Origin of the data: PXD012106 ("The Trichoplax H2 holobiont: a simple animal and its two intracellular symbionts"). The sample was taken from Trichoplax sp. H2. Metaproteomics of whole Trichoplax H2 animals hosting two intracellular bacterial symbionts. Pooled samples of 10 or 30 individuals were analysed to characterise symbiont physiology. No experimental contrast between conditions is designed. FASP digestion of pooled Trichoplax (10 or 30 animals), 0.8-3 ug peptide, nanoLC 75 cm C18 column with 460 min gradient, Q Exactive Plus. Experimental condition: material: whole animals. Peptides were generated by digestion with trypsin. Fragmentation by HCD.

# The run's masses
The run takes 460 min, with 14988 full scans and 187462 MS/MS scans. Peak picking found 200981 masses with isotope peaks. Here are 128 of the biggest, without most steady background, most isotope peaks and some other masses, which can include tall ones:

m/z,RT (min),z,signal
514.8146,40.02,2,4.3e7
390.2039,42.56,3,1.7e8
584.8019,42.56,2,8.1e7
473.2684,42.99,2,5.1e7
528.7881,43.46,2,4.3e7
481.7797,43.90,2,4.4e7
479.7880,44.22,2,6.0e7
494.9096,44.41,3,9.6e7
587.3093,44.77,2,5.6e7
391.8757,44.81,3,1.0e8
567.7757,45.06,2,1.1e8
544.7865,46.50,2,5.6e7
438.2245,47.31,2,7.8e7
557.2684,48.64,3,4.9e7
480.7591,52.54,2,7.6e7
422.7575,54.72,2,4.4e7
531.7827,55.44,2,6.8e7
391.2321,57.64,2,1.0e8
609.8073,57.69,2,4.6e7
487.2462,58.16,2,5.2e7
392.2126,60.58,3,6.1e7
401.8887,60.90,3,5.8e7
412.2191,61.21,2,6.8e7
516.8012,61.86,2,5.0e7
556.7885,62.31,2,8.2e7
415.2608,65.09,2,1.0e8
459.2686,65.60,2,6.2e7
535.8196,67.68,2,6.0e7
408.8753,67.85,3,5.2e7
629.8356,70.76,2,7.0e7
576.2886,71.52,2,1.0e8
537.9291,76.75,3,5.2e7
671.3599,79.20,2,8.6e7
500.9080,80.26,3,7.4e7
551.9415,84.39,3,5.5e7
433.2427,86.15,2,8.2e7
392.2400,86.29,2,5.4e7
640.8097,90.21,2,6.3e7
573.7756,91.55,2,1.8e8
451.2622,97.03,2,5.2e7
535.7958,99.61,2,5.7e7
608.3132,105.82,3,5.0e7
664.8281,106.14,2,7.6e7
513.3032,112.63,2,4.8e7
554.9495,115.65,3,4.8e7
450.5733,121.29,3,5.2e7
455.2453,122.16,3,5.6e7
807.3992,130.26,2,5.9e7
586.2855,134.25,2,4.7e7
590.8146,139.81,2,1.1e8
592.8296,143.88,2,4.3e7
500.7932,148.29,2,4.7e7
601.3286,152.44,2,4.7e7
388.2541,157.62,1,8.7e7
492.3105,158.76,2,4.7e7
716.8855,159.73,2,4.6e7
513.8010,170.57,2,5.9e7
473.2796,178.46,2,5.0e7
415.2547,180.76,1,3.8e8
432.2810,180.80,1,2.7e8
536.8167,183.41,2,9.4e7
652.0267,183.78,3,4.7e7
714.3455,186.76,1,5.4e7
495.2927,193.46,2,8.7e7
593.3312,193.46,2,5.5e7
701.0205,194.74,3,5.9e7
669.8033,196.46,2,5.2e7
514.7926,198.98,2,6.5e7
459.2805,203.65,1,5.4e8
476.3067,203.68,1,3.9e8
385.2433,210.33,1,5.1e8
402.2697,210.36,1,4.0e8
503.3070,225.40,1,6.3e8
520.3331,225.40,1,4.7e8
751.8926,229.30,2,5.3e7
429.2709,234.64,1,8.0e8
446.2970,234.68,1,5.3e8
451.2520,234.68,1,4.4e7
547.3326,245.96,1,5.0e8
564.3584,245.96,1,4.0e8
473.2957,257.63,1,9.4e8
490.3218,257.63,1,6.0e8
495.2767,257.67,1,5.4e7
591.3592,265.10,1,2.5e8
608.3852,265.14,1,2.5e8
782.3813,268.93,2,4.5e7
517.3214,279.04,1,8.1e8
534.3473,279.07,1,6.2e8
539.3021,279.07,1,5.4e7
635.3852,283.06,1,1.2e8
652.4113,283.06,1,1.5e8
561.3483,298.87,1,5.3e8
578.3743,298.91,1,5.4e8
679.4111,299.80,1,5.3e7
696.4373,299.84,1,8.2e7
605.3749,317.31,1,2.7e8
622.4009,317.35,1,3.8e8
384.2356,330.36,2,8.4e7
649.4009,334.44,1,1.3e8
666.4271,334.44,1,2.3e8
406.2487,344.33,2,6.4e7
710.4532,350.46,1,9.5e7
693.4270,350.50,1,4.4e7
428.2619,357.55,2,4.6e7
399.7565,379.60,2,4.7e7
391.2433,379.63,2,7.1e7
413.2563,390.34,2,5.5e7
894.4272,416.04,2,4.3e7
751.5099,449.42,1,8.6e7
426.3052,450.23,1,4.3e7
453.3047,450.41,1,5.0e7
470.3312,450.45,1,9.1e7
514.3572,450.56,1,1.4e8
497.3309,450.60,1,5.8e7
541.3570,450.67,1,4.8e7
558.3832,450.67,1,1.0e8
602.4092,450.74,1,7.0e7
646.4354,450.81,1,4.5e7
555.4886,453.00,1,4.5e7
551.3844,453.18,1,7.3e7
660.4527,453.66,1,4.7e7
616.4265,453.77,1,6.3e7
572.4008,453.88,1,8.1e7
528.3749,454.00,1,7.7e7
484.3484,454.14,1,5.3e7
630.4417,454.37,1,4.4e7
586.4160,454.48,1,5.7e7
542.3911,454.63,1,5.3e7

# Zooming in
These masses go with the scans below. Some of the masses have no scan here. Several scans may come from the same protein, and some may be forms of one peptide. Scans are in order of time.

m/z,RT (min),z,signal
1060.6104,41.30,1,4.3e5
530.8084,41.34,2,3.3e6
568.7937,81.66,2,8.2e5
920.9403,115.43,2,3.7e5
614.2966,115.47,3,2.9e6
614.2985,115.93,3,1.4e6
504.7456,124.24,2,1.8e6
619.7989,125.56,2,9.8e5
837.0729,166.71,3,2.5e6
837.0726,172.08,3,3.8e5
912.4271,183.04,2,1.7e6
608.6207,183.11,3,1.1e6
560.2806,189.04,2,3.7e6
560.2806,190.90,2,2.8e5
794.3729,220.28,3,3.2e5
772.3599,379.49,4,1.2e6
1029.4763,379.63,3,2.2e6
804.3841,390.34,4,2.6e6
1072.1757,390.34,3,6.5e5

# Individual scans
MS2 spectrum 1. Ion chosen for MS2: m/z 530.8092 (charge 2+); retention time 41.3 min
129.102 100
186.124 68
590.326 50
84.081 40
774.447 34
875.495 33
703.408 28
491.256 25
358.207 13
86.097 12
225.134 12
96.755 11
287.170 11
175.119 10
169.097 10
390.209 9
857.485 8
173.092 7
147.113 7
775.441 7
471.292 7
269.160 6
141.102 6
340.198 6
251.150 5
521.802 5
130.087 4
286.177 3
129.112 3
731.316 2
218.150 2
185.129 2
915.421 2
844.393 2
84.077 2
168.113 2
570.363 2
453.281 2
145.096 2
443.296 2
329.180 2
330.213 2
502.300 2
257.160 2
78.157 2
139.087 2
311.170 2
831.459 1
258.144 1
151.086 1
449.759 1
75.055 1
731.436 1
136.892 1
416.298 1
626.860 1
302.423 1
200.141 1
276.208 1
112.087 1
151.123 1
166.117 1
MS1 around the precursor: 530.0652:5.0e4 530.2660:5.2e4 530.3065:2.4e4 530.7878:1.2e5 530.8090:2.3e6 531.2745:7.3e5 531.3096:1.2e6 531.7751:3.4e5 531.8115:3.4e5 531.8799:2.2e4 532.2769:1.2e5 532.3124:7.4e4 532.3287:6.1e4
Annotation: 175.119 (y1+ +R), 390.209 (y4+ +GSA), 491.256 (y5+ +T), 590.326 (y6+ +V), 703.408 (y7+ +I), 774.447 (y8+ +A), 875.495 (y9+ +T), 502.300 (y10++ +K), 186.124 (b2+ +GK), 287.170 (b3+ +T), 358.207 (b4+ +A), 471.292 (b5+ +I), 570.363 (b6+ +V), 857.485 (y9-H2O+), 168.113 (b2-H2O+), 169.097 (b2-NH3+), 269.160 (b3-H2O+), 340.198 (b4-H2O+), 453.281 (b5-H2O+), 330.213 (a4+), 443.296 (a5+), 521.802 (prec-H2O++), 145.096 (int TA-CO), 173.092 (int TA), 185.129 (int AI), 258.144 (int VTG), 286.177 (int TAI), 84.081 (immonium K-NH3), 86.097 (immonium L/I), 112.087 (immonium R-NH3), 129.112 (immonium R)
Peptide matches:
- GKTAIVTGSAR (confidence 99%)
Source protein: 15-hydroxyprostaglandin dehydrogenase [NAD(+)] (TRIADDRAFT_37607, B3RVY5, Trichoplax adhaerens)

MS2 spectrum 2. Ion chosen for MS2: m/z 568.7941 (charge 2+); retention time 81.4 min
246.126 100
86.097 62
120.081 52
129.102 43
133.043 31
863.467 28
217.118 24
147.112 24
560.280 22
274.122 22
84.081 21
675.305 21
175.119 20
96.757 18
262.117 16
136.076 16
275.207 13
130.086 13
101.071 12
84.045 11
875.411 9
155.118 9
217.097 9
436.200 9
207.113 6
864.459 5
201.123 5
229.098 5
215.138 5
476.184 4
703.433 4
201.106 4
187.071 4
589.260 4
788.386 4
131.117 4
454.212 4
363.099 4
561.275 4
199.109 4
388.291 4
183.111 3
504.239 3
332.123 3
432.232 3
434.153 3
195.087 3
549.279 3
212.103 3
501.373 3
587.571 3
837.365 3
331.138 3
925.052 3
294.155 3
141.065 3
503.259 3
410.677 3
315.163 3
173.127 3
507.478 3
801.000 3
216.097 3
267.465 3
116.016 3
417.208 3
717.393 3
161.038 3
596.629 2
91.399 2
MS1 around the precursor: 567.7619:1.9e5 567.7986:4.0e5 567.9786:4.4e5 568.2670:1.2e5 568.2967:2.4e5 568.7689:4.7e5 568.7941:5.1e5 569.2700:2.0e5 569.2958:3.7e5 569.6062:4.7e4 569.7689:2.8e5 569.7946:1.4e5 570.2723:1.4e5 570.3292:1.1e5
Annotation: 147.112 (y1+ +K), 275.207 (y2+ +K), 388.291 (y3+ +L), 501.373 (y4+ +L), 703.433 (y6+ +SD), 863.467 (y7+ +C[+57.0215]), 432.232 (y7++), 274.122 (b2+ +C[+57.0215]I), 434.153 (b3+ +C[+57.0215]), 129.102 (y1-H2O+), 130.086 (y1-NH3+), 133.043 (a1+), 246.126 (a2+), 560.280 (prec-NH3++), 363.099 (int C[+57.0215]SD), 84.081 (immonium K-NH3), 86.097 (immonium L/I)
Peptide matches:
- C[+57.0215]IC[+57.0215]SDLLKK (confidence 99%)
Source protein: 15-hydroxyprostaglandin dehydrogenase [NAD(+)] (TRIADDRAFT_37607, B3RVY5, Trichoplax adhaerens)

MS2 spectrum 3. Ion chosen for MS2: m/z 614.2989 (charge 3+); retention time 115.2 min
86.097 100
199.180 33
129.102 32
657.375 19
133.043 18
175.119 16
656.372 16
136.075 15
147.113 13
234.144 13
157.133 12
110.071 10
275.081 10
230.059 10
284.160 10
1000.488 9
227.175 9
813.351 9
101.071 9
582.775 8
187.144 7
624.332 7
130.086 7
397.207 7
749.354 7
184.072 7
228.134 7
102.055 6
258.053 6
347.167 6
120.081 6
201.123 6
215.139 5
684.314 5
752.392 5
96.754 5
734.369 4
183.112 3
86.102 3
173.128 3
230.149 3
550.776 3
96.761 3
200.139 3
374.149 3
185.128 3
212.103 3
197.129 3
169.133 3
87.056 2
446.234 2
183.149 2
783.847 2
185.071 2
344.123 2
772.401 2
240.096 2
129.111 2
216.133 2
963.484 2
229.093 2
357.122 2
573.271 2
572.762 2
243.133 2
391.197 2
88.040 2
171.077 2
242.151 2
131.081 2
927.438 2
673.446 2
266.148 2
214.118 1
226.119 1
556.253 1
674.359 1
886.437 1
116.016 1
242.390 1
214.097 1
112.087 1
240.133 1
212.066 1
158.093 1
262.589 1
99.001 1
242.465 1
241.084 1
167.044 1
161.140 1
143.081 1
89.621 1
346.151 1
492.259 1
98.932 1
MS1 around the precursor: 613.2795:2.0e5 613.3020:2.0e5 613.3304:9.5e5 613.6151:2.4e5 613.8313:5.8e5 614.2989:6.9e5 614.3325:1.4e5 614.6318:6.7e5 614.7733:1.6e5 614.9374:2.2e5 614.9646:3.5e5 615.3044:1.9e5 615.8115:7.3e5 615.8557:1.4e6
Annotation: 147.113 (y1+ +K), 234.144 (y2+ +S), 397.207 (y3+ +Y), 624.332 (y5+ +NL), 752.392 (y6+ +Q), 734.369 (y12++), 275.081 (b2+ +C[+57.0215]N), 374.149 (b3+ +V), 129.102 (y1-H2O+), 130.086 (y1-NH3+), 216.133 (y2-H2O+), 963.484 (y8-NH3+), 258.053 (b2-NH3+), 357.122 (b3-NH3+), 133.043 (a1+), 346.151 (a3+), 391.197 (int NLY), 86.097 (immonium L/I), 87.056 (immonium N), 88.040 (immonium D), 101.071 (immonium Q), 102.055 (immonium E), 136.075 (immonium Y)
Peptide matches:
- C[+57.0215]NVTKEEDLQNLYSK (confidence 99%)
Source protein: 15-hydroxyprostaglandin dehydrogenase [NAD(+)] (TRIADDRAFT_37607, B3RVY5, Trichoplax adhaerens)

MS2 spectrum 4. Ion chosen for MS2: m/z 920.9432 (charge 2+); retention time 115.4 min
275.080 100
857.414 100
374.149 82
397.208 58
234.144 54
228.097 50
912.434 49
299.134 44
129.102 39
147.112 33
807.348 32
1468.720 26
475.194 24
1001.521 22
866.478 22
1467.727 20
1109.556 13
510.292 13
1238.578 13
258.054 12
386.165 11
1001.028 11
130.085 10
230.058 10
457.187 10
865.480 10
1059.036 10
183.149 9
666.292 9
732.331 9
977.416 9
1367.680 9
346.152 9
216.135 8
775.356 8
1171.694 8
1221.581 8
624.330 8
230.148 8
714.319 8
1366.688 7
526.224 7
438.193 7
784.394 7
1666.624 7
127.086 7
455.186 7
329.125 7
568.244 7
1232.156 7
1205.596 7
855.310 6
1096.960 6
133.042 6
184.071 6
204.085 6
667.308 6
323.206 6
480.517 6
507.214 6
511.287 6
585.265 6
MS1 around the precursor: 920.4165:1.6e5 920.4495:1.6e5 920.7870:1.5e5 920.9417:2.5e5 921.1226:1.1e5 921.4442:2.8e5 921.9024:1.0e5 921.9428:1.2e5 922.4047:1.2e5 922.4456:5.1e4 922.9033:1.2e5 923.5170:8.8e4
The same neutral mass as scan 3, in a different charge state and at about the same time. Shared peaks include scan 3's b2+, b3+, y1+, y2+, y3+ and y5+.
Annotation: 147.112 (y1+ +K), 234.144 (y2+ +S), 397.208 (y3+ +Y), 510.292 (y4+ +L), 624.330 (y5+ +N), 865.480 (y7+ +LQ), 1109.556 (y9+ +ED), 1238.578 (y10+ +E), 1366.688 (y11+ +K), 1467.727 (y12+ +T), 275.080 (b2+ +C[+57.0215]N), 374.149 (b3+ +V), 475.194 (b4+ +T), 732.331 (b6+ +KE), 666.292 (b11++), 129.102 (y1-H2O+), 130.085 (y1-NH3+), 216.135 (y2-H2O+), 1221.581 (y10-NH3+), 258.054 (b2-NH3+), 457.187 (b4-H2O+), 714.319 (b6-H2O+), 133.042 (a1+), 346.152 (a3+), 912.434 (prec-NH3++), 230.148 (int TK), 1367.680 (y11+ isotope), 1468.720 (y12+ isotope)
Peptide matches:
- C[+57.0215]NVTKEEDLQNLYSK (confidence 99%)
Source protein: 15-hydroxyprostaglandin dehydrogenase [NAD(+)] (TRIADDRAFT_37607, B3RVY5, Trichoplax adhaerens)

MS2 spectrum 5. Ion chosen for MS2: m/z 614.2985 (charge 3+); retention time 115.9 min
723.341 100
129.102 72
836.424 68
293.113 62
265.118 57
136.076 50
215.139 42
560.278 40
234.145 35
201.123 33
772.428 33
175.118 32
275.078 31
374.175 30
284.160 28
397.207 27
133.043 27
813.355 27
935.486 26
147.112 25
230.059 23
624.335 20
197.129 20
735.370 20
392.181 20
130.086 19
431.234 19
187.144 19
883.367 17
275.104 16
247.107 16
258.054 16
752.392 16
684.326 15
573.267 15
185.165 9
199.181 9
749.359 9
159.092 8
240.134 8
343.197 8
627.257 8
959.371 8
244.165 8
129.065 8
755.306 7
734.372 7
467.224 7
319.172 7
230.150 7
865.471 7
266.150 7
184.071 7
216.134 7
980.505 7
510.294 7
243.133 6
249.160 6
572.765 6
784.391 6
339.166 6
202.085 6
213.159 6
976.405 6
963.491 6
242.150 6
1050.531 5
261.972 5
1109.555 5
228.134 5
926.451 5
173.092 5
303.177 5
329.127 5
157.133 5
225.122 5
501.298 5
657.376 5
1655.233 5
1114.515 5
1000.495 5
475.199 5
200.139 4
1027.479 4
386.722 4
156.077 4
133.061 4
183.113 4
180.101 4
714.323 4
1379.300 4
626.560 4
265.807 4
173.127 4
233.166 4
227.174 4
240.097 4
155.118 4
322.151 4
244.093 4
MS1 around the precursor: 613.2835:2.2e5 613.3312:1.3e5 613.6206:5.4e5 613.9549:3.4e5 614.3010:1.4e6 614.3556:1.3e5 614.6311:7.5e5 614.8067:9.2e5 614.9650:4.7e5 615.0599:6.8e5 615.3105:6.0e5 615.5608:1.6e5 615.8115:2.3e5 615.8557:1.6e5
The same precursor as scan 3. Recurring here: that scan's b2+, y1+, y2+, y3+, y5+, y6+ and y12++.
Annotation: 147.112 (y1+ +K), 234.145 (y2+ +S), 397.207 (y3+ +Y), 510.294 (y4+ +L), 624.335 (y5+ +N), 752.392 (y6+ +Q), 865.471 (y7+ +L), 980.505 (y8+ +D), 1109.555 (y9+ +E), 734.372 (y12++ +TKE), 275.078 (b2+ +C[+57.0215]N), 475.199 (b4+ +VT), 976.405 (b8+), 129.102 (y1-H2O+), 130.086 (y1-NH3+), 216.134 (y2-H2O+), 735.370 (y6-NH3+), 963.491 (y8-NH3+), 258.054 (b2-NH3+), 714.323 (b6-H2O+), 959.371 (b8-NH3+), 133.043 (a1+), 136.076 (immonium Y)
Peptide matches:
- C[+57.0215]NVTKEEDLQNLYSK (confidence 99%)
Source protein: 15-hydroxyprostaglandin dehydrogenase [NAD(+)] (TRIADDRAFT_37607, B3RVY5, Trichoplax adhaerens)

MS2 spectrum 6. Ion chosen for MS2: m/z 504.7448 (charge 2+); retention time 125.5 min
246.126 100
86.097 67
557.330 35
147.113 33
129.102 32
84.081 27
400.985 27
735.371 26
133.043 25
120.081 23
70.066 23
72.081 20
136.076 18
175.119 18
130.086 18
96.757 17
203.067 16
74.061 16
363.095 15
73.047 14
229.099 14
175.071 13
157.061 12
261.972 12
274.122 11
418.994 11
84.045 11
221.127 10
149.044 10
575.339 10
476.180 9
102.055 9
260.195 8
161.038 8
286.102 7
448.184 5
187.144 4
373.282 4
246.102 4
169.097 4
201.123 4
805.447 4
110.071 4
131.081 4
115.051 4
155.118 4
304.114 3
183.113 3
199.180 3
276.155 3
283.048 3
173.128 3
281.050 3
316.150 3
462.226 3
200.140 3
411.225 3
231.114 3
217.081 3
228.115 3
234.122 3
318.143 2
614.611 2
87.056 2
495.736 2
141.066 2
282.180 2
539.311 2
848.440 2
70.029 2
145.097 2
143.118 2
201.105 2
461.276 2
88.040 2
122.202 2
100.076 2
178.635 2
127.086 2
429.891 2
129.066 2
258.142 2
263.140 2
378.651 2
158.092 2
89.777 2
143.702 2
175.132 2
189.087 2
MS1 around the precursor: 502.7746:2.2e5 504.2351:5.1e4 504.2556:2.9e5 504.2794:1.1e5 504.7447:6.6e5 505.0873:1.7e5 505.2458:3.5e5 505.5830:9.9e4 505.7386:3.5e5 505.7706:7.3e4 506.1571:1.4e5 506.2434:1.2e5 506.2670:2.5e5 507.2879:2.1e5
Relative to scan 2, the neutral mass is about 128.10 Da lighter. Shared peaks include scan 2's b2+ and y1+. Moved by the same mass: scan 2's y3+ to 260.195 (y2+ here), y4+ to 373.282 (y3+ here), y6+ to 575.339 (y5+ here), y7+ to 735.371 (y6+ here).
Annotation: 147.113 (y1+ +K), 260.195 (y2+ +L), 373.282 (y3+ +L), 575.339 (y5+ +SD), 735.371 (y6+ +C[+57.0215]), 274.122 (b2+ +C[+57.0215]I), 129.102 (y1-H2O+), 130.086 (y1-NH3+), 557.330 (y5-H2O+), 133.043 (a1+), 246.126 (a2+), 495.736 (prec-H2O++), 316.150 (int SDL), 363.095 (int C[+57.0215]SD), 476.180 (int IC[+57.0215]SD), 84.081 (immonium K-NH3), 86.097 (immonium L/I), 88.040 (immonium D)
Peptide matches:
- C[+57.0215]IC[+57.0215]SDLLK (confidence 99%)
Source protein: 15-hydroxyprostaglandin dehydrogenase [NAD(+)] (TRIADDRAFT_37607, B3RVY5, Trichoplax adhaerens)

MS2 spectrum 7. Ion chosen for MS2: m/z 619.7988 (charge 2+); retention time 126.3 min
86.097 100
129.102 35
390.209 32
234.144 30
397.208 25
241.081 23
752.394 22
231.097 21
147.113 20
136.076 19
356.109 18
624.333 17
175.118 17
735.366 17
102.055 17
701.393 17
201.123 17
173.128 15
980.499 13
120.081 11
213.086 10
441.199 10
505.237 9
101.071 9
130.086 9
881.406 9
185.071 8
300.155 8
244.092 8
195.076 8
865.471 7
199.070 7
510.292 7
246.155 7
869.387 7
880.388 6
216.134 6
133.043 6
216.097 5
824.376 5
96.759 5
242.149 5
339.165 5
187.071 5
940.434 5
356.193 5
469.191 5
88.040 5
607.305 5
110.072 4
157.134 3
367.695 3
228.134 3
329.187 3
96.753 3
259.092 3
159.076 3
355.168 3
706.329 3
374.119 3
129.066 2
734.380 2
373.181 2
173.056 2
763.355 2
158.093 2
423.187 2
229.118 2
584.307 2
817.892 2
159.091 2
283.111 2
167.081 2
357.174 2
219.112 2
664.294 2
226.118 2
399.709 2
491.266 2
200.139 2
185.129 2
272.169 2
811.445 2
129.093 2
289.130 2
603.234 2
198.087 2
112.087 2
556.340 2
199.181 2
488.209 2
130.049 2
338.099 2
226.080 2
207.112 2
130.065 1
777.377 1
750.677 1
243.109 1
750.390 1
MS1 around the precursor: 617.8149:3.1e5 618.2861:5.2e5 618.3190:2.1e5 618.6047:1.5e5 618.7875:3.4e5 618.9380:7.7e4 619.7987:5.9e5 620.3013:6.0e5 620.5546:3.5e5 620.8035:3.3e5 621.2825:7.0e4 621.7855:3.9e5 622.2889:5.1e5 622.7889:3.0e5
Compared with scan 4, the neutral mass is about 602.29 Da lighter. Recurring here: that scan's y1+, y2+, y3+, y4+, y5+ and y7+.
Annotation: 147.113 (y1+ +K), 234.144 (y2+ +S), 397.208 (y3+ +Y), 510.292 (y4+ +L), 624.333 (y5+ +N), 752.394 (y6+ +Q), 865.471 (y7+ +L), 980.499 (y8+ +D), 259.092 (b2+ +EE), 374.119 (b3+ +D), 129.102 (y1-H2O+), 130.086 (y1-NH3+), 216.134 (y2-H2O+), 607.305 (y5-NH3+), 734.380 (y6-H2O+), 735.366 (y6-NH3+), 367.695 (y6-H2O++), 241.081 (b2-H2O+), 356.109 (b3-H2O+), 469.191 (b4-H2O+), 824.376 (b7-H2O+), 102.055 (a1+), 231.097 (a2+), 200.139 (int NL-CO), 201.123 (int DL-CO), 228.134 (int NL), 229.118 (int DL), 242.149 (int LQ), 243.109 (int QN), 356.193 (int LQN), 357.174 (int DLQ), 86.097 (immonium L/I), 88.040 (immonium D), 101.071 (immonium Q), 136.076 (immonium Y)
Peptide matches:
- EEDLQNLYSK (confidence 99%)
Source protein: 15-hydroxyprostaglandin dehydrogenase [NAD(+)] (TRIADDRAFT_37607, B3RVY5, Trichoplax adhaerens)

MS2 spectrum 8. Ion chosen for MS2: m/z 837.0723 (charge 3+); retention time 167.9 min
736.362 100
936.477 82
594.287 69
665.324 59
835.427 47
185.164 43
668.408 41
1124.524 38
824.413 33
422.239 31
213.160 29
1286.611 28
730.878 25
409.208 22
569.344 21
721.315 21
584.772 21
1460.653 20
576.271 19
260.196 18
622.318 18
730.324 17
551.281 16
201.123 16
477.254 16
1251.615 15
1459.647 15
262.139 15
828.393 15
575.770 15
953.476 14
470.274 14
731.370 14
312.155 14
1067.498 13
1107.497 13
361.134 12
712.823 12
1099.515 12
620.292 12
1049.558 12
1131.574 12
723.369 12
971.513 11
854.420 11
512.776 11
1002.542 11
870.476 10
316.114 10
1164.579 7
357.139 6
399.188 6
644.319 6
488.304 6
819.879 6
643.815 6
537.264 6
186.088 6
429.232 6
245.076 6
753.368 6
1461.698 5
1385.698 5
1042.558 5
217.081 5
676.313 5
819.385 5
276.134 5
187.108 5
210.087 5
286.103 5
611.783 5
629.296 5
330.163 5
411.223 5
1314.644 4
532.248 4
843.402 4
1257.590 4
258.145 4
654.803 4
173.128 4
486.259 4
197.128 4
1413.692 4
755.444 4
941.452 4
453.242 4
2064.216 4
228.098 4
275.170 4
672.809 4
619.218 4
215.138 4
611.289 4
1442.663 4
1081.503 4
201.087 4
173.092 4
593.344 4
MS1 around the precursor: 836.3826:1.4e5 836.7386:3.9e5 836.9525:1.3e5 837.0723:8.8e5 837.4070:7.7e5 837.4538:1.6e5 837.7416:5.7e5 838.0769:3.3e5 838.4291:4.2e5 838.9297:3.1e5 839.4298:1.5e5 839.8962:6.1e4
Annotation: 275.170 (y2+ +QK), 422.239 (y3+ +F), 551.281 (y4+ +E), 622.318 (y5+ +A), 723.369 (y6+ +T), 824.413 (y7+ +T), 953.476 (y8+ +E), 1067.498 (y9+ +N), 1124.524 (y10+ +G), 470.274 (b5+), 569.344 (b6+ +V), 668.408 (b7+ +V), 755.444 (b8+ +S), 870.476 (b9+ +D), 971.513 (b10+ +T), 486.259 (b10++), 1042.558 (b11+ +A), 1286.611 (b13+ +ED), 643.815 (b13++), 1385.698 (b14+ +V), 843.402 (b17++ +GNE), 258.145 (y2-NH3+), 1107.497 (y10-NH3+), 453.242 (b5-NH3+), 477.254 (b10-H2O++), 512.776 (b11-H2O++), 316.114 (int AED), 644.319 (b13++ isotope)
Peptide matches:
- KGANVVVSDTAEDVGNETTAEFQK (confidence 99%)
Source protein: 15-hydroxyprostaglandin dehydrogenase [NAD(+)] (TRIADDRAFT_37607, B3RVY5, Trichoplax adhaerens)

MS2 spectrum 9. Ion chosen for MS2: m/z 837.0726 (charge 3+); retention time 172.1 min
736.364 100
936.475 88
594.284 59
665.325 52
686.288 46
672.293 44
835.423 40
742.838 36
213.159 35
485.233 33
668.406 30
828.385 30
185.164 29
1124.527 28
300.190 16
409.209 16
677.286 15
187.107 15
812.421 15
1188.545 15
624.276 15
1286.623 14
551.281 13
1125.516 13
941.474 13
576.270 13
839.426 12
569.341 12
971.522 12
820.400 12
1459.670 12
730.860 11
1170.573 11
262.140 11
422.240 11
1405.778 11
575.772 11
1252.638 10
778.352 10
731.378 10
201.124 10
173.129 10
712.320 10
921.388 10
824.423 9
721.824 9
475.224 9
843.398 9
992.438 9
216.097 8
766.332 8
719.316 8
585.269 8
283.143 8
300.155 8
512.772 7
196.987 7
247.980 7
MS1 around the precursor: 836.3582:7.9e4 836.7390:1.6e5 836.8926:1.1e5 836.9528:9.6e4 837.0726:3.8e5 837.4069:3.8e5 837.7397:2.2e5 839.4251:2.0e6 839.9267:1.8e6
Same precursor as scan 8, but 4 min later. Recurring here: scan 8's b7+, b10+, b13+, b17++, y3+, y4+, y7+ and y10+.
Annotation: 422.240 (y3+ +FQK), 551.281 (y4+ +E), 824.423 (y7+ +TTA), 1124.527 (y10+ +GNE), 921.388 (y17++), 569.341 (b6+), 668.406 (b7+ +V), 971.522 (b10+ +SDT), 1286.623 (b13+ +AED), 843.398 (b17++), 512.772 (b11-H2O++)
Peptide matches:
- KGANVVVSDTAEDVGNETTAEFQK (confidence 90%)
Source protein: 15-hydroxyprostaglandin dehydrogenase [NAD(+)] (TRIADDRAFT_37607, B3RVY5, Trichoplax adhaerens)

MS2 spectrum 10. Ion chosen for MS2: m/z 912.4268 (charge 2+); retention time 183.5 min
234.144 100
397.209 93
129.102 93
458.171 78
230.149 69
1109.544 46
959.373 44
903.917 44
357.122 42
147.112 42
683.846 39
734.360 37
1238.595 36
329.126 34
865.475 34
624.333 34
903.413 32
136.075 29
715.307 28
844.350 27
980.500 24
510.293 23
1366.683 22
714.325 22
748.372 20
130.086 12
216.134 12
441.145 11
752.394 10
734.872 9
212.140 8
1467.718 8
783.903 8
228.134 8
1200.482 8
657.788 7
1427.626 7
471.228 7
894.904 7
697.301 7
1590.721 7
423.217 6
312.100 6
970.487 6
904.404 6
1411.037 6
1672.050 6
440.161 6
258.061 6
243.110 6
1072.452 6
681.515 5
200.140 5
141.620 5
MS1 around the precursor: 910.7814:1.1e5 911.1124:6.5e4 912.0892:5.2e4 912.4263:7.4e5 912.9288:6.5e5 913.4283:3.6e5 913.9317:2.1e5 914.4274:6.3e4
Compared with scan 4, the neutral mass is about 17.03 Da lighter. Shared peaks include scan 4's y3+, y4+, y5+, y7+, y9+, y10+, y11+ and y12+. Moved by the same mass, divided by the ion's charge: scan 4's b3+ to 357.122, b4+ to 458.171, b6+ to 715.307, b11++ to 657.788.
Annotation: 147.112 (y1+ +K), 234.144 (y2+ +S), 397.209 (y3+ +Y), 510.293 (y4+ +L), 624.333 (y5+ +N), 752.394 (y6+ +Q), 865.475 (y7+ +L), 980.500 (y8+ +D), 1109.544 (y9+ +E), 1238.595 (y10+ +E), 1366.683 (y11+ +K), 683.846 (y11++), 1467.718 (y12+ +T), 734.360 (y12++), 783.903 (y13++ +V), 357.122 (b3+ +C[+57.0215]N[-17.0265]V), 458.171 (b4+ +T), 715.307 (b6+ +KE), 844.350 (b7+ +E), 959.373 (b8+ +D), 1072.452 (b9+ +L), 657.788 (b11++ +QN), 1427.626 (b12+ +L), 714.325 (b12++), 1590.721 (b13+ +Y), 129.102 (y1-H2O+), 130.086 (y1-NH3+), 216.134 (y2-H2O+), 440.161 (b4-H2O+), 441.145 (b4-NH3+), 697.301 (b6-H2O+), 329.126 (a3+), 903.413 (prec-H2O++), 903.917 (prec-NH3++), 200.140 (int NL-CO), 212.140 (int TK-H2O), 228.134 (int NL), 230.149 (int TK), 243.110 (int QN), 136.075 (immonium Y)
Peptide matches:
- C[+57.0215]N[-17.0265]VTKEEDLQNLYSK (confidence 90%)
Source protein: 15-hydroxyprostaglandin dehydrogenase [NAD(+)] (TRIADDRAFT_37607, B3RVY5, Trichoplax adhaerens)

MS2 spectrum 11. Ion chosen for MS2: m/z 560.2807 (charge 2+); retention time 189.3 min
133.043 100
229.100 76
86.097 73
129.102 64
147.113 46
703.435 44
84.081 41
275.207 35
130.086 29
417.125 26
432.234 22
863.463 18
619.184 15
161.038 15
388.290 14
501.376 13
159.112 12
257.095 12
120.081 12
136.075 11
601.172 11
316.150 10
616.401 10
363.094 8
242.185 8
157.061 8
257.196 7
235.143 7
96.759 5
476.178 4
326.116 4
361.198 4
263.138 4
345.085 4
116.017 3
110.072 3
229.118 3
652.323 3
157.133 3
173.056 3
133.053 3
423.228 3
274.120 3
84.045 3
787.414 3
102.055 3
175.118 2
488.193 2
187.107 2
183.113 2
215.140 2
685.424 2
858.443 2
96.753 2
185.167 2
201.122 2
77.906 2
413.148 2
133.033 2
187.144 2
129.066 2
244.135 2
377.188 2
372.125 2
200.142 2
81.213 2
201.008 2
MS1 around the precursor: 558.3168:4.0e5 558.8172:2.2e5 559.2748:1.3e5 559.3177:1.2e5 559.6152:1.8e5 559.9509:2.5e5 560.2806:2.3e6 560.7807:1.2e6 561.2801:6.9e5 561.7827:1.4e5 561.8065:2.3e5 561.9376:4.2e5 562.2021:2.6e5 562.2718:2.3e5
Compared with scan 2, this peptide measures about 17.03 Da lighter. The peaks in common include scan 2's y1+, y2+, y3+, y4+, y6+, y7+ and y7++. Shifted by that mass: that scan's b2+ to 257.095, b3+ to 417.125.
Annotation: 147.113 (y1+ +K), 275.207 (y2+ +K), 388.290 (y3+ +L), 501.376 (y4+ +L), 616.401 (y5+ +D), 703.435 (y6+ +S), 863.463 (y7+ +C[+57.0215]), 432.234 (y7++), 257.095 (b2+ +C[+39.9949]I), 417.125 (b3+ +C[+57.0215]), 619.184 (b5+ +SD), 129.102 (y1-H2O+), 130.086 (y1-NH3+), 257.196 (y2-H2O+), 685.424 (y6-H2O+), 423.228 (y7-H2O++), 601.172 (b5-H2O+), 116.017 (a1+), 229.100 (a2+), 201.122 (int DL-CO), 229.118 (int DL), 242.185 (int LK), 274.120 (int IC[+57.0215]), 316.150 (int SDL), 345.085 (int C[+57.0215]SD-H2O), 363.094 (int C[+57.0215]SD), 476.178 (int IC[+57.0215]SD), 84.081 (immonium K-NH3), 86.097 (immonium L/I), 133.043 (immonium C(cam))
Peptide matches:
- C[+39.9949]IC[+57.0215]SDLLKK (confidence 75%)
Source protein: 15-hydroxyprostaglandin dehydrogenase [NAD(+)] (TRIADDRAFT_37607, B3RVY5, Trichoplax adhaerens), if the peptide is right

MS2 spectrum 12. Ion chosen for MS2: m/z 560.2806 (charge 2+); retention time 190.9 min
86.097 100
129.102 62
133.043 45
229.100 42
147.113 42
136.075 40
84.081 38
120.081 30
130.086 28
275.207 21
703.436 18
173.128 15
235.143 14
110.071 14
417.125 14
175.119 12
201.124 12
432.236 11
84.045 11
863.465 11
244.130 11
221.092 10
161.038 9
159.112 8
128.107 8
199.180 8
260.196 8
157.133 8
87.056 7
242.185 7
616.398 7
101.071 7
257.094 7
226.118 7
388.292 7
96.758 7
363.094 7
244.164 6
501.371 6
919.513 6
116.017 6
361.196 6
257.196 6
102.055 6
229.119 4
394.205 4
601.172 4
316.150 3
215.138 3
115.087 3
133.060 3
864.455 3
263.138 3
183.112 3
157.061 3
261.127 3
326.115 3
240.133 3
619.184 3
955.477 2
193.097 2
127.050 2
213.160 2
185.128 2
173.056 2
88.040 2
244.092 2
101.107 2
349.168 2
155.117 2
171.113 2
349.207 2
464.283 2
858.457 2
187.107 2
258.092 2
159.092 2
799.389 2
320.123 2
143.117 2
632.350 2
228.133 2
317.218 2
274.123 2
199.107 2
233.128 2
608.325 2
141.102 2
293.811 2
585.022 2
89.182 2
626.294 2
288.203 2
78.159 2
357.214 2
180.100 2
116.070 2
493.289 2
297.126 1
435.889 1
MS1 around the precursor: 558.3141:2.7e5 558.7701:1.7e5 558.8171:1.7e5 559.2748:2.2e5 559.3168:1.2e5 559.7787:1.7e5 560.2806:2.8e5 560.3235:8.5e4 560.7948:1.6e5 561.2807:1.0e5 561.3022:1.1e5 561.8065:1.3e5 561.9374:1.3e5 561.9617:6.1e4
Compared with scan 2, the neutral mass is about 17.03 Da lighter. Shared peaks include scan 2's y1+, y2+, y3+, y4+, y6+, y7+ and y7++. Moved by the same mass: scan 2's b2+ to 257.094, b3+ to 417.125.
Annotation: 147.113 (y1+ +K), 275.207 (y2+ +K), 388.292 (y3+ +L), 501.371 (y4+ +L), 616.398 (y5+ +D), 703.436 (y6+ +S), 863.465 (y7+ +C[+57.0215]), 432.236 (y7++), 257.094 (b2+ +C[+39.9949]I), 417.125 (b3+ +C[+57.0215]), 619.184 (b5+ +SD), 129.102 (y1-H2O+), 130.086 (y1-NH3+), 257.196 (y2-H2O+), 601.172 (b5-H2O+), 116.017 (a1+), 229.100 (a2+), 316.150 (int SDL), 363.094 (int C[+57.0215]SD), 84.081 (immonium K-NH3), 86.097 (immonium L/I), 88.040 (immonium D), 101.107 (immonium K), 133.043 (immonium C(cam))
Peptide matches:
- C[+39.9949]IC[+57.0215]SDLLKK (confidence 75%)
Source protein: 15-hydroxyprostaglandin dehydrogenase [NAD(+)] (TRIADDRAFT_37607, B3RVY5, Trichoplax adhaerens), if the peptide is right

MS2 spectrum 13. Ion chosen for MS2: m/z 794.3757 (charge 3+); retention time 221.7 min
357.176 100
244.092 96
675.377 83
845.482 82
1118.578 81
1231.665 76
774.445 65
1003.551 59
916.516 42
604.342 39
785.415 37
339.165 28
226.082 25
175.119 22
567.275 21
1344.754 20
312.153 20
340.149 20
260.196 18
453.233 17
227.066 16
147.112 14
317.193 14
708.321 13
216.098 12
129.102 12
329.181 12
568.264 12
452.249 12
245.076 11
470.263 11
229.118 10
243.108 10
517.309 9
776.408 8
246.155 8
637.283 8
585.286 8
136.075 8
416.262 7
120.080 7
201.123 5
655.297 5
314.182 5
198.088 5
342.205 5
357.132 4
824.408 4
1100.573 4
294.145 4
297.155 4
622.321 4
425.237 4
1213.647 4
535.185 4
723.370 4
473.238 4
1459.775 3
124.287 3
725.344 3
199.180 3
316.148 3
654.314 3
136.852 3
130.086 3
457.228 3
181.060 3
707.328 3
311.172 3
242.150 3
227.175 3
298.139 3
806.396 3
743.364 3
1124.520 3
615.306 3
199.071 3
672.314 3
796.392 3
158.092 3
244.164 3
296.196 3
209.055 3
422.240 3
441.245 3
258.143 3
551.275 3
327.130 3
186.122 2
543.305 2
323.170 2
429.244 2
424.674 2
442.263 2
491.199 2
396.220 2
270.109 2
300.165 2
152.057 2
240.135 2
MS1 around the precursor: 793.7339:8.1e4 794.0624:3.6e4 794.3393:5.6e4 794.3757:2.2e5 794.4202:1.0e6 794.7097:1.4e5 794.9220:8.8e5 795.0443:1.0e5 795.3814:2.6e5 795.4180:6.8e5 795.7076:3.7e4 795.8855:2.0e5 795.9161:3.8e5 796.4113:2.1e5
Against scan 8, this peptide measures about 128.09 Da lighter. The peaks in common include that scan's y3+, y4+, y5+, y6+, y7+ and y10+. Moved by the same mass: that scan's b6+ to 441.245 (b5+ here).
Annotation: 147.112 (y1+ +K), 422.240 (y3+ +FQ), 551.275 (y4+ +E), 622.321 (y5+ +A), 723.370 (y6+ +T), 824.408 (y7+ +T), 1124.520 (y10+ +GNE), 243.108 (b3+ +GAN), 441.245 (b5+ +VV), 129.102 (y1-H2O+), 130.086 (y1-NH3+), 258.143 (y2-NH3+), 806.396 (y7-H2O+), 226.082 (b3-NH3+), 725.344 (b8-NH3+), 120.080 (immonium F)
Peptide matches:
- GANVVVSDTAEDVGNETTAEFQK (confidence 90%)
Source protein: 15-hydroxyprostaglandin dehydrogenase [NAD(+)] (TRIADDRAFT_37607, B3RVY5, Trichoplax adhaerens)
Likely co-fragmented peptide: QDILDSAAVASTVAAR, 2+, precursor 794.42. Ions: 175.119 (y1+), 244.092 (b2+), 246.155 (y2+), 317.193 (y3+), 357.176 (b3+), 416.262 (y4+), 470.263 (b4+), 517.309 (y5+), 585.286 (b5+), 604.342 (y6+), 672.314 (b6+), 675.377 (y7+), 774.445 (y8+), 845.482 (y9+), 916.516 (y10+), 1003.551 (y11+), 1118.578 (y12+), 1231.665 (y13+), 1344.754 (y14+), 1459.775 (y15+)

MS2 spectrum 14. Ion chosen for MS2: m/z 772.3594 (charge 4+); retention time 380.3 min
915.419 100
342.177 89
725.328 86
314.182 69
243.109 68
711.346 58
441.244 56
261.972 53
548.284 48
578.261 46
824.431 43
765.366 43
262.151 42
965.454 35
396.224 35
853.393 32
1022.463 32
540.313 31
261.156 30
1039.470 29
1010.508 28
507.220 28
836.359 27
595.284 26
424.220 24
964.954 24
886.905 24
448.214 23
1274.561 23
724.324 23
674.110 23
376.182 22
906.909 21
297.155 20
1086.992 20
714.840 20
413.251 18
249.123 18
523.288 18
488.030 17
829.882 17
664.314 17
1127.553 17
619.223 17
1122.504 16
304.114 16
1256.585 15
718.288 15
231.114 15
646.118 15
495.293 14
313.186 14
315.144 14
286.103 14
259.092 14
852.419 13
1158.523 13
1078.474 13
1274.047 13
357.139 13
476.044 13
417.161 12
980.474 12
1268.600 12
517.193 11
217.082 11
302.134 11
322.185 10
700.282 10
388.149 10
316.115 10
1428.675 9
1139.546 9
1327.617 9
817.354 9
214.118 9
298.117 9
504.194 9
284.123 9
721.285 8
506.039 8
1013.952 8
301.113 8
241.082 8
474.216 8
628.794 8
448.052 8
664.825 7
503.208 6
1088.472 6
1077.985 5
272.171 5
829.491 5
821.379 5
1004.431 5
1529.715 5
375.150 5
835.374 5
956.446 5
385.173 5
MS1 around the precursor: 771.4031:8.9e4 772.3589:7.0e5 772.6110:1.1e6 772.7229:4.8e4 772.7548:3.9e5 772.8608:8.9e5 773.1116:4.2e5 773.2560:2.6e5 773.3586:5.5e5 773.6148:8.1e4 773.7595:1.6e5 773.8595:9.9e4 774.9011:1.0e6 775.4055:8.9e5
Against scan 13, the neutral mass is about 705.30 Da heavier. The peaks in common include scan 13's b3+ and b5+. Moved by the same mass: that scan's y1+ to 852.419 (y7+ here), y3+ to 1127.553 (y9+ here), y4+ to 1256.585 (y10+ here), y5+ to 1327.617 (y11+ here), y7+ to 1529.715 (y13+ here).
Annotation: 262.151 (y2+ +SR), 448.214 (y4+ +GE), 595.284 (y5+ +F), 724.324 (y6+ +E), 852.419 (y7+ +K), 980.474 (y8+ +Q), 1127.553 (y9+ +F), 1256.585 (y10+ +E), 628.794 (y10++), 1327.617 (y11+ +A), 664.314 (y11++), 714.840 (y12++ +T), 1529.715 (y13+ +T), 765.366 (y13++), 829.882 (y14++ +E), 886.905 (y15++ +N), 915.419 (y16++ +G), 964.954 (y17++ +V), 1022.463 (y18++ +D), 1086.992 (y19++ +E), 1122.504 (y20++ +A), 1274.047 (y23++ +SDT), 243.109 (b3+ +GAN), 342.177 (b4+ +V), 441.244 (b5+ +V), 540.313 (b6+ +V), 1158.523 (b12+), 1428.675 (b15+ +VGN), 578.261 (y5-NH3+), 821.379 (y14-NH3++), 906.909 (y16-NH3++), 956.446 (y17-NH3++), 1013.952 (y18-NH3++), 1077.985 (y19-H2O++), 1078.474 (y19-NH3++), 424.220 (b5-NH3+), 523.288 (b6-NH3+), 314.182 (a4+), 413.251 (a5+), 214.118 (int NV), 217.082 (int DT), 284.123 (int VSD-H2O), 286.103 (int SDT-H2O), 301.113 (int GNE), 302.134 (int VSD), 304.114 (int SDT), 313.186 (int NVV), 316.115 (int AED), 375.150 (int SDTA), 417.161 (int DTAE), 965.454 (y17++ isotope)
Peptide matches:
- GANVVVSDTAEDVGNETTAEFQKEFGESR (confidence 99%)
Source protein: 15-hydroxyprostaglandin dehydrogenase [NAD(+)] (TRIADDRAFT_37607, B3RVY5, Trichoplax adhaerens)

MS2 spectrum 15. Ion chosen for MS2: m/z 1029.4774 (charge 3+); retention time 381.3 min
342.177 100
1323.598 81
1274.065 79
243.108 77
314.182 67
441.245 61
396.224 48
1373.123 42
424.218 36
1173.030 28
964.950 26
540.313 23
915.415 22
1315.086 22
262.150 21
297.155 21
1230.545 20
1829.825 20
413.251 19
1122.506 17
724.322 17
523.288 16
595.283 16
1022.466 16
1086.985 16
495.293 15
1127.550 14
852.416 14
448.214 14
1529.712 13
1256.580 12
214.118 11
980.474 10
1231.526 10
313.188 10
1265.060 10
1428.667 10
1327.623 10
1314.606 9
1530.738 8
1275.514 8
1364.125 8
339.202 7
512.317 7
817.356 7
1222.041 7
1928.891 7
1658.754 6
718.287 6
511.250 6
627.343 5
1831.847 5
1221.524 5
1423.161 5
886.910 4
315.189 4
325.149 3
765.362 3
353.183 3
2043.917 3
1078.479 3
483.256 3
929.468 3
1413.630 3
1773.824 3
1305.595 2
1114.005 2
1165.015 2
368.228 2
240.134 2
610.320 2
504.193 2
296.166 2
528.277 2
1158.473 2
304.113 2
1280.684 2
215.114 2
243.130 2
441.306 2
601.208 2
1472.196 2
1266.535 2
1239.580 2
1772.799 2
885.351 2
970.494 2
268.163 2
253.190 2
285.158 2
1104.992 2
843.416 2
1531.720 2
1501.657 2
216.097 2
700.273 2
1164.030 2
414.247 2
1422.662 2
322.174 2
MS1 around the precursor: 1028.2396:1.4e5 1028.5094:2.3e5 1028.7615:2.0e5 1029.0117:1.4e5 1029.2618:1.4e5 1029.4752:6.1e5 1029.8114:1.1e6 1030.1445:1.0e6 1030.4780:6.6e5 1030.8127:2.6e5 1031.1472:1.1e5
Same neutral mass as scan 14, in a different charge state. Shared peaks include that scan's y13++, y15++, y16++, y17++, y18++, y19++, y20++ and y23++.
Annotation: 262.150 (y2+ +SR), 448.214 (y4+ +GE), 595.283 (y5+ +F), 724.322 (y6+ +E), 852.416 (y7+ +K), 980.474 (y8+ +Q), 1127.550 (y9+ +F), 1256.580 (y10+ +E), 1327.623 (y11+ +A), 1529.712 (y13+ +TT), 765.362 (y13++), 1772.799 (y15+ +NE), 886.910 (y15++), 1829.825 (y16+ +G), 915.415 (y16++), 1928.891 (y17+ +V), 964.950 (y17++), 2043.917 (y18+ +D), 1022.466 (y18++), 1086.985 (y19++ +E), 1122.506 (y20++ +A), 1173.030 (y21++ +T), 1230.545 (y22++ +D), 1274.065 (y23++ +S), 1323.598 (y24++ +V), 1373.123 (y25++ +V), 1422.662 (y26++ +V), 243.108 (b3+ +GAN), 342.177 (b4+ +V), 441.245 (b5+ +V), 540.313 (b6+ +V), 627.343 (b7+ +S), 843.416 (b9+ +DT), 1314.606 (b14+), 1428.667 (b15+ +N), 1658.754 (b17+ +ET), 216.097 (y4-NH3++), 1078.479 (y19-NH3++), 1114.005 (y20-NH3++), 1164.030 (y21-H2O++), 1221.524 (y22-H2O++), 1222.041 (y22-NH3++), 1265.060 (y23-H2O++), 1315.086 (y24-NH3++), 1364.125 (y25-H2O++), 325.149 (b4-NH3+), 424.218 (b5-NH3+), 523.288 (b6-NH3+), 610.320 (b7-NH3+), 1239.580 (b13-H2O+), 215.114 (a3+), 314.182 (a4+), 413.251 (a5+), 512.317 (a6+), 214.118 (int NV), 285.158 (int ANV), 304.113 (int SDT), 313.188 (int NVV), 1423.161 (y26++ isotope)
Peptide matches:
- GANVVVSDTAEDVGNETTAEFQKEFGESR (confidence 99%)
Source protein: 15-hydroxyprostaglandin dehydrogenase [NAD(+)] (TRIADDRAFT_37607, B3RVY5, Trichoplax adhaerens)

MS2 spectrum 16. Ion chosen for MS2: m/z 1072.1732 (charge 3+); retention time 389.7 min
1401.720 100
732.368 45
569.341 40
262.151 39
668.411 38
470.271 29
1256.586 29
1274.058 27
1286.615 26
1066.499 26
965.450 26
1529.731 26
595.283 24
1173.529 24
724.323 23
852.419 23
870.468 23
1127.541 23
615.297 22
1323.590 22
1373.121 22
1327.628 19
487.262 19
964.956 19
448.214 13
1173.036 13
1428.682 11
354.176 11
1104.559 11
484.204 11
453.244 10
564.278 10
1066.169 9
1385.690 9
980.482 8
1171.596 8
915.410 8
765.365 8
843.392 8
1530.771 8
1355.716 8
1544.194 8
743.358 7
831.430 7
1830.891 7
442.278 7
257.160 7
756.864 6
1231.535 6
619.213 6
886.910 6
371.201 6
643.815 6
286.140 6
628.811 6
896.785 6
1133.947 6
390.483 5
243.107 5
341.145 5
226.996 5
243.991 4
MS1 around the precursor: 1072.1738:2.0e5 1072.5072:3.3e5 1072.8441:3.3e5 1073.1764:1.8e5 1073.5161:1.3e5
Relative to scan 15, the neutral mass is about 128.09 Da heavier. Shared peaks include that scan's y13++, y15++, y16++, y17++, y21++, y23++, y24++ and y25++. Shifted by that mass: scan 15's b3+ to 371.201 (b4+ here), b4+ to 470.271 (b5+ here), b5+ to 569.341 (b6+ here), b6+ to 668.411 (b7+ here).
Annotation: 262.151 (y2+ +SR), 448.214 (y4+ +GE), 595.283 (y5+ +F), 724.323 (y6+ +E), 852.419 (y7+ +K), 980.482 (y8+ +Q), 1127.541 (y9+ +F), 564.278 (y9++), 1256.586 (y10+ +E), 1327.628 (y11+ +A), 1428.682 (y12+ +T), 1529.731 (y13+ +T), 765.365 (y13++), 886.910 (y15++ +NE), 915.410 (y16++ +G), 964.956 (y17++ +V), 1173.036 (y21++), 1274.058 (y23++ +SD), 1323.590 (y24++ +V), 1373.121 (y25++ +V), 257.160 (b3+ +KGA), 371.201 (b4+ +N), 470.271 (b5+ +V), 569.341 (b6+ +V), 668.411 (b7+ +V), 870.468 (b9+ +SD), 1171.596 (b12+ +TAE), 1286.615 (b13+ +D), 643.815 (b13++), 1385.690 (b14+ +V), 843.392 (b17++ +GNE), 354.176 (b4-NH3+), 453.244 (b5-NH3+), 1173.529 (b23-NH3++), 442.278 (a5+), 1066.169 (prec-H2O+++), 1066.499 (prec-NH3+++), 243.107 (int GAN), 965.450 (y17++ isotope)
Peptide matches:
- KGANVVVSDTAEDVGNETTAEFQKEFGESR (confidence 99%)
Source protein: 15-hydroxyprostaglandin dehydrogenase [NAD(+)] (TRIADDRAFT_37607, B3RVY5, Trichoplax adhaerens)

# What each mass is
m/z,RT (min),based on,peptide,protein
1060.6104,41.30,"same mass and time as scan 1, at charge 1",GKTAIVTGSAR,15-hydroxyprostaglandin dehydrogenase [NAD(+)] (B3RVY5)
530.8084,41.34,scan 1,GKTAIVTGSAR,15-hydroxyprostaglandin dehydrogenase [NAD(+)] (B3RVY5)
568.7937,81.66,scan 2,C[+57.0215]IC[+57.0215]SDLLKK,15-hydroxyprostaglandin dehydrogenase [NAD(+)] (B3RVY5)
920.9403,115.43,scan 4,C[+57.0215]NVTKEEDLQNLYSK,15-hydroxyprostaglandin dehydrogenase [NAD(+)] (B3RVY5)
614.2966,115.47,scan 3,C[+57.0215]NVTKEEDLQNLYSK,15-hydroxyprostaglandin dehydrogenase [NAD(+)] (B3RVY5)
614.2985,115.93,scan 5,C[+57.0215]NVTKEEDLQNLYSK,15-hydroxyprostaglandin dehydrogenase [NAD(+)] (B3RVY5)
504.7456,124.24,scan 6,C[+57.0215]IC[+57.0215]SDLLK,15-hydroxyprostaglandin dehydrogenase [NAD(+)] (B3RVY5)
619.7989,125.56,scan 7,EEDLQNLYSK,15-hydroxyprostaglandin dehydrogenase [NAD(+)] (B3RVY5)
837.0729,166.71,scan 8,KGANVVVSDTAEDVGNETTAEFQK,15-hydroxyprostaglandin dehydrogenase [NAD(+)] (B3RVY5)
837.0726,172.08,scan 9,KGANVVVSDTAEDVGNETTAEFQK,15-hydroxyprostaglandin dehydrogenase [NAD(+)] (B3RVY5)
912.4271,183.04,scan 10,C[+57.0215]N[-17.0265]VTKEEDLQNLYSK,15-hydroxyprostaglandin dehydrogenase [NAD(+)] (B3RVY5)
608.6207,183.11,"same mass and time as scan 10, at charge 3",C[+57.0215]N[-17.0265]VTKEEDLQNLYSK,15-hydroxyprostaglandin dehydrogenase [NAD(+)] (B3RVY5)
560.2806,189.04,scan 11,C[+39.9949]IC[+57.0215]SDLLKK (uncertain),"15-hydroxyprostaglandin dehydrogenase [NAD(+)] (B3RVY5), if the peptide is right"
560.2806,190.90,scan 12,C[+39.9949]IC[+57.0215]SDLLKK (uncertain),"15-hydroxyprostaglandin dehydrogenase [NAD(+)] (B3RVY5), if the peptide is right"
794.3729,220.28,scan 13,GANVVVSDTAEDVGNETTAEFQK,15-hydroxyprostaglandin dehydrogenase [NAD(+)] (B3RVY5)
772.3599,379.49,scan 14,GANVVVSDTAEDVGNETTAEFQKEFGESR,15-hydroxyprostaglandin dehydrogenase [NAD(+)] (B3RVY5)
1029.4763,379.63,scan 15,GANVVVSDTAEDVGNETTAEFQKEFGESR,15-hydroxyprostaglandin dehydrogenase [NAD(+)] (B3RVY5)
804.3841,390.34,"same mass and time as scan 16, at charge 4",KGANVVVSDTAEDVGNETTAEFQKEFGESR,15-hydroxyprostaglandin dehydrogenase [NAD(+)] (B3RVY5)
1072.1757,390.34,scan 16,KGANVVVSDTAEDVGNETTAEFQKEFGESR,15-hydroxyprostaglandin dehydrogenase [NAD(+)] (B3RVY5)

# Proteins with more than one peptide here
- Scans 1, 2, 3, 4, 5, 6, 7, 8, 9, 10, 13, 14, 15 and 16: 9 peptides of 15-hydroxyprostaglandin dehydrogenase [NAD(+)] (TRIADDRAFT_37607, B3RVY5, Trichoplax adhaerens). These scans cover residues 7-17, 22-59 and 65-79 of its 257 residues. Scans 11 and 12 may belong here too.